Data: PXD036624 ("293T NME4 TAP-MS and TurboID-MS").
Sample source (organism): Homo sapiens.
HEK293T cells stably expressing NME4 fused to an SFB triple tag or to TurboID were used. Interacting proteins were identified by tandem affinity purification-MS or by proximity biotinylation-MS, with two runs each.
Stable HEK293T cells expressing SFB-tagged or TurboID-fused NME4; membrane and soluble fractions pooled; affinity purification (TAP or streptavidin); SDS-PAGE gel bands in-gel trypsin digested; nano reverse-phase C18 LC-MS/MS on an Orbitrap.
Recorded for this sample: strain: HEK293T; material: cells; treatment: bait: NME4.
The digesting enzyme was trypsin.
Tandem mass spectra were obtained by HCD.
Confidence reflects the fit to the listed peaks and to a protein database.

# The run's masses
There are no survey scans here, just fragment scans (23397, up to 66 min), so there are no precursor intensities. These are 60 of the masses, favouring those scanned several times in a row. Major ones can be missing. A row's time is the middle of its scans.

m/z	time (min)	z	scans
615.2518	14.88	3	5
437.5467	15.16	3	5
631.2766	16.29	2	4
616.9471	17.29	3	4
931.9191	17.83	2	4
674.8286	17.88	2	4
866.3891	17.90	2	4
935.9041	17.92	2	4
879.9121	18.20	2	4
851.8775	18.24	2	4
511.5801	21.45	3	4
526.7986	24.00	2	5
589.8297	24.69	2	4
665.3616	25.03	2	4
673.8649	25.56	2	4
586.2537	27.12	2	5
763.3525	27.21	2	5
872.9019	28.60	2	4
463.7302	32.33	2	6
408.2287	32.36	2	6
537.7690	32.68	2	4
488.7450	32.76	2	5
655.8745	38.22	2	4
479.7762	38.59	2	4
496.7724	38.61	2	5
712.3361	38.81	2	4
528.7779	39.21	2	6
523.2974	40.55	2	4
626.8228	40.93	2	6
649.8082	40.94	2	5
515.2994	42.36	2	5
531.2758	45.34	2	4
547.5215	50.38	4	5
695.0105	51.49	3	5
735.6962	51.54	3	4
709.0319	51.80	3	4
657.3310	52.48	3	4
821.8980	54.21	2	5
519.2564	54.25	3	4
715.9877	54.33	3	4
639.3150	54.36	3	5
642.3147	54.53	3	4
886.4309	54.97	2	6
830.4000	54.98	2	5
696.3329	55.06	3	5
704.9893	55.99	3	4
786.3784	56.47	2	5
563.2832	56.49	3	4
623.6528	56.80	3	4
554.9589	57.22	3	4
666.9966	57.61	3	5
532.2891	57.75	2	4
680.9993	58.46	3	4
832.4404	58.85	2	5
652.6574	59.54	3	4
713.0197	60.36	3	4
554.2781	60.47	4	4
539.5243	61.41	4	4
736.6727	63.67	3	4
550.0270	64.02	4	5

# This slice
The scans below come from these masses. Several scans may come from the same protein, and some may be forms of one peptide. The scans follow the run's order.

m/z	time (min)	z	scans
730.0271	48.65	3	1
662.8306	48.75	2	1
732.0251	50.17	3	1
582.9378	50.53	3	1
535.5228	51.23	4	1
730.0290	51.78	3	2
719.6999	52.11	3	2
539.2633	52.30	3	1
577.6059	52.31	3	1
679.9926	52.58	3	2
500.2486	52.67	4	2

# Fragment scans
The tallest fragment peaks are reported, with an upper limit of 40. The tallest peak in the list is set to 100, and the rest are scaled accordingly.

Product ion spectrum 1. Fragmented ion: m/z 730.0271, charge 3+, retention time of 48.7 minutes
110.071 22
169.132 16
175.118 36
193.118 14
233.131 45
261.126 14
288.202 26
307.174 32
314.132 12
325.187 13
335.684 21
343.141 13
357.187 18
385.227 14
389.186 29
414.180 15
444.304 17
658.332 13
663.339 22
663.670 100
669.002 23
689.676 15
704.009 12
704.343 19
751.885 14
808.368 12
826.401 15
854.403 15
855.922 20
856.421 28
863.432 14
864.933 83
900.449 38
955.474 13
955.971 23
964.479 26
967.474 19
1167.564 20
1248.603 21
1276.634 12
Peaks accounted for: {"175.118": "y(1) +R", "444.304": "y(3) +LR", "751.885": "y(12)++", "864.933": "y(14)++ +PE", "900.449": "y(15)++ +A", "964.479": "y(16)++ +Q", "261.126": "b(2) +M(+15.99)L", "389.186": "b(3) +Q", "335.684": "y(5)-NH3++", "855.922": "y(14)-H2O++", "856.421": "y(14)-NH3++", "955.474": "y(16)-H2O++", "955.971": "y(16)-NH3++", "325.187": "b(3)-CH4SO", "854.403": "b(8)-H2O", "1167.564": "b(11)-H2O", "233.131": "a(2)", "314.132": "internal PES", "110.071": "imm(H)"}
Likeliest peptide: M(+15.99)LQAPESVLAEH(+15.99)YQDLRR
Estimated confidence: very low, 35%

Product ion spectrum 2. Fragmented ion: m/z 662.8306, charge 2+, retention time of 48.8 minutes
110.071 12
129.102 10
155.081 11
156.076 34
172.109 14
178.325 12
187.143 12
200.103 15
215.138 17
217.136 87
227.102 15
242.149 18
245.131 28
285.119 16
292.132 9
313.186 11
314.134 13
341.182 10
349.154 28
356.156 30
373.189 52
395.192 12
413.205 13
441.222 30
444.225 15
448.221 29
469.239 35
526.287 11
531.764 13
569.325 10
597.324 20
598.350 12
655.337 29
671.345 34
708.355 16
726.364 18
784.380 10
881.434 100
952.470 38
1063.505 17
Peaks accounted for: {"156.076": "y(1) +H", "285.119": "y(2) +E", "356.156": "y(3) +A", "469.239": "y(4) +L", "655.337": "y(6) +SV", "784.380": "y(7) +E", "881.434": "y(8) +P", "441.222": "y(8)++", "952.470": "y(9) +A", "245.131": "b(2) +ML", "373.189": "b(3) +Q", "444.225": "b(4) +A", "1063.505": "y(10)-NH3", "531.764": "y(10)-H2O++", "217.136": "a(2)", "172.109": "internal QA-CO", "200.103": "internal QA", "227.102": "internal PE", "242.149": "internal LQ", "313.186": "internal LQA", "314.134": "internal PES", "413.205": "internal PESV", "526.287": "internal PESVL", "597.324": "internal PESVLA", "110.071": "imm(H)"}
Likeliest peptide: MLQAPESVLAEH
Estimated confidence: very high, 99%

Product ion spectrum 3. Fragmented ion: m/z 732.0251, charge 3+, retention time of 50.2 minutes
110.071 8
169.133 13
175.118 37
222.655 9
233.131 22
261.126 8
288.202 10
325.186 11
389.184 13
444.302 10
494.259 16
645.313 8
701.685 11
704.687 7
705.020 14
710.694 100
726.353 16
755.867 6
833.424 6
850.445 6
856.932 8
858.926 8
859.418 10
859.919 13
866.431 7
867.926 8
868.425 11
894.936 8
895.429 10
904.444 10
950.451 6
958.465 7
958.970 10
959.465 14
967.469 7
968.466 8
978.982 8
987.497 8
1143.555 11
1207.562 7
Peaks accounted for: {"175.118": "y(1) +R", "444.302": "y(3) +LR", "222.655": "y(3)++", "850.445": "y(6) +YQD", "494.259": "y(7)++ +H", "867.926": "y(14)++", "967.469": "y(16)++ +QA", "261.126": "b(2) +M(+15.99)L", "389.184": "b(3) +Q", "1207.562": "b(11)", "833.424": "y(6)-NH3", "858.926": "y(14)-H2O++", "859.418": "y(14)-NH3++", "894.936": "y(15)-NH3++", "958.465": "y(16)-H2O++", "325.186": "b(3)-CH4SO", "1143.555": "b(11)-CH4SO", "233.131": "a(2)", "710.694": "parent-CH4SO+++", "726.353": "parent-NH3+++", "110.071": "imm(H)", "859.919": "y(14)-NH3++ isotope", "868.425": "y(14)++ isotope", "958.970": "y(16)-H2O++ isotope", "959.465": "y(16)-H2O++ 2nd isotope"}
Likeliest peptide: M(+15.99)LQAPESVLAEHYQDLRR, carrying a sodium ion in place of a proton (+21.982 Da) at an undetermined site
Estimated confidence: low, 40%

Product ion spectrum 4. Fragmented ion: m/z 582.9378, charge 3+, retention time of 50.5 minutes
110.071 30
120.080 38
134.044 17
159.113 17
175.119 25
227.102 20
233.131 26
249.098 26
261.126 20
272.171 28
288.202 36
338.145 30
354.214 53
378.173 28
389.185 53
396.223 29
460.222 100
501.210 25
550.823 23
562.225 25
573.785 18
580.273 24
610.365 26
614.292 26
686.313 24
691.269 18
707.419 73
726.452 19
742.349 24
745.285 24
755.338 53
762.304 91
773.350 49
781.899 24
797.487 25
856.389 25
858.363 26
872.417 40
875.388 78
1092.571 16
Peaks accounted for: {"134.044": "y(1) +D", "562.225": "y(4) +HYQ", "691.269": "y(5) +E", "762.304": "y(6) +A", "875.388": "y(7) +L", "261.126": "b(2) +M(+15.99)L", "389.185": "b(3) +Q", "460.222": "b(4) +A", "686.313": "b(6) +PE", "773.350": "b(7) +S", "872.417": "b(8) +V", "745.285": "y(6)-NH3", "858.363": "y(7)-NH3", "396.223": "b(4)-CH4SO", "755.338": "b(7)-H2O", "233.131": "a(2)", "227.102": "internal PE", "338.145": "internal AEH", "501.210": "internal AEHY", "110.071": "imm(H)"}
Likeliest peptide: M(+15.99)LQAPESVLAEHYQD
Estimated confidence: very high, 99%

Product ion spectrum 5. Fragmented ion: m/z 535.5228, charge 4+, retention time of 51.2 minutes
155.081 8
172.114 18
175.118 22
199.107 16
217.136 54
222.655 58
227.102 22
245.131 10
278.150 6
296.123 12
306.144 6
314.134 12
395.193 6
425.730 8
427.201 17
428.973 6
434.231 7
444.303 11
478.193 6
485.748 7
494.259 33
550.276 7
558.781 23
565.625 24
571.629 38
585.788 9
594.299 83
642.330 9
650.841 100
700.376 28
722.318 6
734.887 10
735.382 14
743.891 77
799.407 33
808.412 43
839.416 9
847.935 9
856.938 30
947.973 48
Peaks accounted for: {"175.118": "y(1) +R", "444.303": "y(3) +LR", "222.655": "y(3)++", "425.730": "y(6)++ +YQD", "494.259": "y(7)++ +H", "558.781": "y(8)++ +E", "594.299": "y(9)++ +A", "650.841": "y(10)++ +L", "434.231": "y(10)+++", "700.376": "y(11)++ +V", "743.891": "y(12)++ +S", "808.412": "y(13)++ +E", "856.938": "y(14)++ +P", "571.629": "y(14)+++", "947.973": "y(16)++ +Q(-17.03)A", "245.131": "b(2) +ML", "427.201": "b(4) +Q(-17.03)A", "485.748": "y(7)-NH3++", "585.788": "y(9)-NH3++", "642.330": "y(10)-NH3++", "734.887": "y(12)-H2O++", "735.382": "y(12)-NH3++", "799.407": "y(13)-H2O++", "847.935": "y(14)-H2O++", "722.318": "b(7)-H2O", "217.136": "a(2)", "199.107": "internal PE-CO", "227.102": "internal PE", "296.123": "internal PES-H2O", "314.134": "internal PES"}
Likeliest peptide: MLQ(-17.03)APESVLAEHYQDLRR
Estimated confidence: moderate, 75%

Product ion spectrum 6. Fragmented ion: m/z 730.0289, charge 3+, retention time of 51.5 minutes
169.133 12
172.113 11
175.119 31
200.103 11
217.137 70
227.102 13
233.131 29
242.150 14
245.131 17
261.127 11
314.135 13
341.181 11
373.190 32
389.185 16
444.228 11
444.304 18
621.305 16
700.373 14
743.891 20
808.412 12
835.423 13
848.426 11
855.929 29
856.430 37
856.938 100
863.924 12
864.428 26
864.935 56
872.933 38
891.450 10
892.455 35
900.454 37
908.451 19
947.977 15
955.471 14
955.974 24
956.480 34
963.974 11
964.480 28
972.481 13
Peaks accounted for: {"175.119": "y(1) +R", "444.304": "y(3) +LR", "700.373": "y(11)++", "743.891": "y(12)++ +S", "808.412": "y(13)++ +E", "864.935": "y(14)++ +P(+15.99)", "900.454": "y(15)++ +A", "964.480": "y(16)++ +Q", "261.127": "b(2) +M(+15.99)L", "389.185": "b(3) +Q", "855.929": "y(14)-H2O++", "856.430": "y(14)-NH3++", "891.450": "y(15)-H2O++", "955.471": "y(16)-H2O++", "955.974": "y(16)-NH3++", "233.131": "a(2)", "200.103": "internal QA", "242.150": "internal LQ", "314.135": "internal AP(+15.99)E", "956.480": "y(16)-NH3++ isotope"}
Likeliest peptide: M(+15.99)LQAP(+15.99)ESVLAEHYQDLRR
Estimated confidence: low, 40%

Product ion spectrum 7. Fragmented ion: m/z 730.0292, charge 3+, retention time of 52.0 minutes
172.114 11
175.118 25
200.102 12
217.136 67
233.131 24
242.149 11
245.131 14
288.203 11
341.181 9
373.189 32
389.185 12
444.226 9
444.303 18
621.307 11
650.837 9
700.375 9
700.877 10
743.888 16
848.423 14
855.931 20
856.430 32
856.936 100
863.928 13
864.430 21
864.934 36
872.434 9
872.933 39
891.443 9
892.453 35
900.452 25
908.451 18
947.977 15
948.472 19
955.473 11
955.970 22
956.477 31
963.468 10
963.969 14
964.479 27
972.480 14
Peaks accounted for: {"175.118": "y(1) +R", "444.303": "y(3) +LR", "650.837": "y(10)++", "700.375": "y(11)++ +V", "743.888": "y(12)++ +S", "864.934": "y(14)++ +P(+15.99)E", "900.452": "y(15)++ +A", "964.479": "y(16)++ +Q", "389.185": "b(3) +M(+15.99)LQ", "855.931": "y(14)-H2O++", "856.430": "y(14)-NH3++", "891.443": "y(15)-H2O++", "955.473": "y(16)-H2O++", "955.970": "y(16)-NH3++", "233.131": "a(2)", "700.877": "y(11)++ isotope", "956.477": "y(16)-NH3++ isotope"}
Likeliest peptide: M(+15.99)LQAP(+15.99)ESVLAEHYQDLRR
Estimated confidence: very low, 35%

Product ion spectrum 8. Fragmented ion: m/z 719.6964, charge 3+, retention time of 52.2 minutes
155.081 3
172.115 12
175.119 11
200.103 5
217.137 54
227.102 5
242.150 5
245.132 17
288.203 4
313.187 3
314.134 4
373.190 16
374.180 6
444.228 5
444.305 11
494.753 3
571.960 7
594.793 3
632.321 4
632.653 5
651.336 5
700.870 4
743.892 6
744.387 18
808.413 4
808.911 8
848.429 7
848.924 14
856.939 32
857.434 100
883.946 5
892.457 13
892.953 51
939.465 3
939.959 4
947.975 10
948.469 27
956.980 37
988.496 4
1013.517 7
Compared with scan 2, this peptide measures about 832.42 Da heavier. The peaks in common include that scan's b(2), b(3) and b(4). Moved by the same mass, divided by the ion's charge: that scan's y(1) to 988.496 (y(7) here), y(8)++ to 857.434 (y(14)++ here).
Peaks accounted for: {"175.119": "y(1) +R", "444.305": "y(3) +LR", "988.496": "y(7)", "494.753": "y(7)++", "594.793": "y(9)++ +AE", "651.336": "y(10)++ +L", "700.870": "y(11)++ +V", "744.387": "y(12)++ +S", "808.911": "y(13)++ +E", "857.434": "y(14)++ +P", "892.953": "y(15)++ +A", "956.980": "y(16)++ +Q", "1013.517": "y(17)++ +L", "245.132": "b(2) +ML", "373.190": "b(3) +Q", "444.228": "b(4) +A", "848.429": "y(14)-H2O++", "848.924": "y(14)-NH3++", "883.946": "y(15)-H2O++", "947.975": "y(16)-H2O++", "948.469": "y(16)-NH3++", "217.137": "a(2)", "200.103": "internal QA", "227.102": "internal PE", "242.150": "internal LQ", "313.187": "internal LQA", "314.134": "internal PES"}
Likeliest peptide: MLQAPESVLAEHYQ(+0.98)DLRR
Estimated confidence: high, 90%

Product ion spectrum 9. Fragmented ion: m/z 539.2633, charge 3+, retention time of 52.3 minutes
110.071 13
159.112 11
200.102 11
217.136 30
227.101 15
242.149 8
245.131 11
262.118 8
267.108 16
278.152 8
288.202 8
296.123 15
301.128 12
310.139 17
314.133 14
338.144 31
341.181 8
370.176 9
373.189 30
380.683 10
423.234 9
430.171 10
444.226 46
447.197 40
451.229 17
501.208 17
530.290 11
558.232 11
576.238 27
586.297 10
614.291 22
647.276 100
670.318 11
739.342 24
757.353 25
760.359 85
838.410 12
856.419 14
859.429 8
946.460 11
Relative to scan 2, this peptide measures about 291.12 Da heavier. Shared peaks include scan 2's b(2), b(3) and b(4). Moved by the same mass: scan 2's y(1) to 447.197 (y(3) here), y(2) to 576.238 (y(4) here), y(3) to 647.276 (y(5) here), y(4) to 760.359 (y(6) here), y(6) to 946.460 (y(8) here).
Peaks accounted for: {"310.139": "y(2) +YQ", "447.197": "y(3) +H", "576.238": "y(4) +E", "647.276": "y(5) +A", "760.359": "y(6) +L", "380.683": "y(6)++", "859.429": "y(7) +V", "946.460": "y(8) +S", "245.131": "b(2) +ML", "373.189": "b(3) +Q", "444.226": "b(4) +A", "670.318": "b(6) +PE", "757.353": "b(7) +S", "856.419": "b(8) +V", "430.171": "y(3)-NH3", "558.232": "y(4)-H2O", "739.342": "b(7)-H2O", "838.410": "b(8)-H2O", "217.136": "a(2)", "200.102": "internal QA", "227.101": "internal PE", "242.149": "internal LQ", "267.108": "internal EH", "296.123": "internal PES-H2O", "301.128": "internal HY", "314.133": "internal PES", "338.144": "internal AEH", "451.229": "internal LAEH", "501.208": "internal AEHY", "110.071": "imm(H)"}
Likeliest peptide: MLQAPESVLAEHYQ
Estimated confidence: very high, 99%

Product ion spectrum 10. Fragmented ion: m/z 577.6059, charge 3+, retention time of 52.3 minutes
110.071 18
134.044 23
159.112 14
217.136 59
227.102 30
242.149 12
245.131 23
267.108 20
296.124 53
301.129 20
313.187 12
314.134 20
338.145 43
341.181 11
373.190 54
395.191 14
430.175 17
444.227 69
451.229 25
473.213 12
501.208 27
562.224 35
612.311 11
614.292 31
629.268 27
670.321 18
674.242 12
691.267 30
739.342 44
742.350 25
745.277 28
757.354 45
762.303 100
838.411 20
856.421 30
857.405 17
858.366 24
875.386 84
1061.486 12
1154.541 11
Relative to scan 4, the neutral mass is about 16.00 Da lighter. Recurring here: that scan's y(1), y(4), y(5), y(6) and y(7). Shifted by that mass: that scan's b(2) to 245.131, b(3) to 373.190, b(4) to 444.227, b(6) to 670.321, b(7) to 757.354.
Peaks accounted for: {"134.044": "y(1) +D", "562.224": "y(4) +HYQ", "691.267": "y(5) +E", "762.303": "y(6) +A", "875.386": "y(7) +L", "1061.486": "y(9) +SV", "245.131": "b(2) +ML", "373.190": "b(3) +Q", "444.227": "b(4) +A", "670.321": "b(6) +PE", "757.354": "b(7) +S", "856.421": "b(8) +V", "674.242": "y(5)-NH3", "745.277": "y(6)-NH3", "858.366": "y(7)-NH3", "739.342": "b(7)-H2O", "838.411": "b(8)-H2O", "217.136": "a(2)", "227.102": "internal PE", "242.149": "internal LQ", "267.108": "internal EH", "296.124": "internal PES-H2O", "301.129": "internal HY", "313.187": "internal LQA", "314.134": "internal PES", "338.145": "internal AEH", "451.229": "internal LAEH", "501.208": "internal AEHY", "110.071": "imm(H)"}
Likeliest peptide: MLQAPESVLAEHYQD
Estimated confidence: very high, 99%

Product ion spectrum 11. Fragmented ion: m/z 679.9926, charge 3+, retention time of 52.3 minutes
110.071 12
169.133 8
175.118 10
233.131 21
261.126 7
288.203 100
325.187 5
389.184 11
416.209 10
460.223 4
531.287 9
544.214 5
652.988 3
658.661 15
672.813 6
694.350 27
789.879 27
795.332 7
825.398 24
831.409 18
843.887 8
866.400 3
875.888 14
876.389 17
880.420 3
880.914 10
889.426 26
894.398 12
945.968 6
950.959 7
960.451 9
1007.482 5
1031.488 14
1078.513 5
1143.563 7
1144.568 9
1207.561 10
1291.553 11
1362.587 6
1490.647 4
Compared with scan 4, the neutral mass is about 291.16 Da heavier. Shared peaks include scan 4's b(2), b(3) and b(4).
Peaks accounted for: {"175.118": "y(1) +R", "288.203": "y(2) +L", "531.287": "y(4) +QD", "694.350": "y(5) +Y", "831.409": "y(6) +H", "416.209": "y(6)++", "960.451": "y(7) +E", "1031.488": "y(8) +A", "1144.568": "y(9) +L", "789.879": "y(13)++", "825.398": "y(14)++ +A", "889.426": "y(15)++ +Q", "945.968": "y(16)++ +L", "261.126": "b(2) +M(+15.99)L", "389.184": "b(3) +Q", "460.223": "b(4) +A", "795.332": "b(7) +PE(+21.98)S", "894.398": "b(8) +V", "1007.482": "b(9) +L", "1078.513": "b(10) +A", "1207.561": "b(11) +E", "672.813": "b(12)++ +H", "875.888": "b(15)++ +YQD", "880.420": "y(15)-H2O++", "880.914": "y(15)-NH3++", "325.187": "b(3)-CH4SO", "876.389": "b(8)-H2O", "1143.563": "b(11)-CH4SO", "1490.647": "b(13)-NH3", "233.131": "a(2)", "866.400": "a(8)", "658.661": "parent-CH4SO+++", "544.214": "internal HYQD", "110.071": "imm(H)"}
Likeliest peptide: M(+15.99)LQAPESVLAEHYQDLR + a sodium ion in place of a proton (+21.982 Da) (site open)
Estimated confidence: high, 90%

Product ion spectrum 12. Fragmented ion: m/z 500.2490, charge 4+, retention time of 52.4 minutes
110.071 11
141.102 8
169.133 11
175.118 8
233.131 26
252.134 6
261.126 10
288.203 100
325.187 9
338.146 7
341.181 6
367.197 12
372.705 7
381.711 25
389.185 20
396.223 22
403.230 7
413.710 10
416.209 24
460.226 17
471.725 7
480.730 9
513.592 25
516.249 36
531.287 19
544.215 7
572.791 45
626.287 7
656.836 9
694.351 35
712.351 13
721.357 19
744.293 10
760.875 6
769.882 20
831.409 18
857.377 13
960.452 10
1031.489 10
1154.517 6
Compared with scan 11, the neutral mass is about 39.99 Da lighter. Shared peaks include that scan's y(1), y(2), y(4), y(5), y(6), y(6)++, y(7) and y(8). Shifted by that mass, divided by the ion's charge: scan 11's y(13)++ to 769.882.
Peaks accounted for: {"175.118": "y(1) +R", "288.203": "y(2) +L", "403.230": "y(3) +D", "531.287": "y(4) +Q", "694.351": "y(5) +Y", "831.409": "y(6) +H", "416.209": "y(6)++", "960.452": "y(7) +E", "480.730": "y(7)++", "1031.489": "y(8) +A", "516.249": "y(8)++", "572.791": "y(9)++ +L", "656.836": "y(11)++ +S(-18.01)V", "721.357": "y(12)++ +E", "769.882": "y(13)++ +P", "513.592": "y(13)+++", "261.126": "b(2) +M(+15.99)L", "389.185": "b(3) +Q", "460.226": "b(4) +A", "471.725": "y(7)-H2O++", "712.351": "y(12)-H2O++", "760.875": "y(13)-H2O++", "325.187": "b(3)-CH4SO", "396.223": "b(4)-CH4SO", "233.131": "a(2)", "338.146": "internal AEH", "544.215": "internal HYQD", "110.071": "imm(H)"}
Likeliest peptide: M(+15.99)LQAPES(-18.01)VLAEHYQDLR
Estimated confidence: high, 85%

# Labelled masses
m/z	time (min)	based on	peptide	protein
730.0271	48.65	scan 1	M(+15.99)LQAPESVLAEH(+15.99)YQDLRR (only a guess)	NME4, if the peptide is right
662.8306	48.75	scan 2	MLQAPESVLAEH	NME4
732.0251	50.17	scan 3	M(+15.99)LQAPESVLAEHYQDLRR with a sodium ion in place of a proton (+21.982 Da) (unlocalised) (only a guess)	NME4, if the peptide is right
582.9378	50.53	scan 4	M(+15.99)LQAPESVLAEHYQD	NME4
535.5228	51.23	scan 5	MLQ(-17.03)APESVLAEHYQDLRR (uncertain)	NME4, if the peptide is right
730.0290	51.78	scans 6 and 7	M(+15.99)LQAP(+15.99)ESVLAEHYQDLRR (only a guess)	NME4, if the peptide is right
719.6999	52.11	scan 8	MLQAPESVLAEHYQ(+0.98)DLRR	NME4
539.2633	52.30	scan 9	MLQAPESVLAEHYQ	NME4
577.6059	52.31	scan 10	MLQAPESVLAEHYQD	NME4
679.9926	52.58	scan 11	M(+15.99)LQAPESVLAEHYQDLR + a sodium ion in place of a proton (+21.982 Da) (site open)	NME4
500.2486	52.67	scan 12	M(+15.99)LQAPES(-18.01)VLAEHYQDLR	NME4

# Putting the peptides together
- Scans 2, 4, 8, 9, 10, 11 and 12: 5 peptides of Nucleoside diphosphate kinase, mitochondrial (NME4, O00746). These scans cover residues 73-90 of its 187 residues. Scans 1, 3, 5, 6 and 7 may belong here too.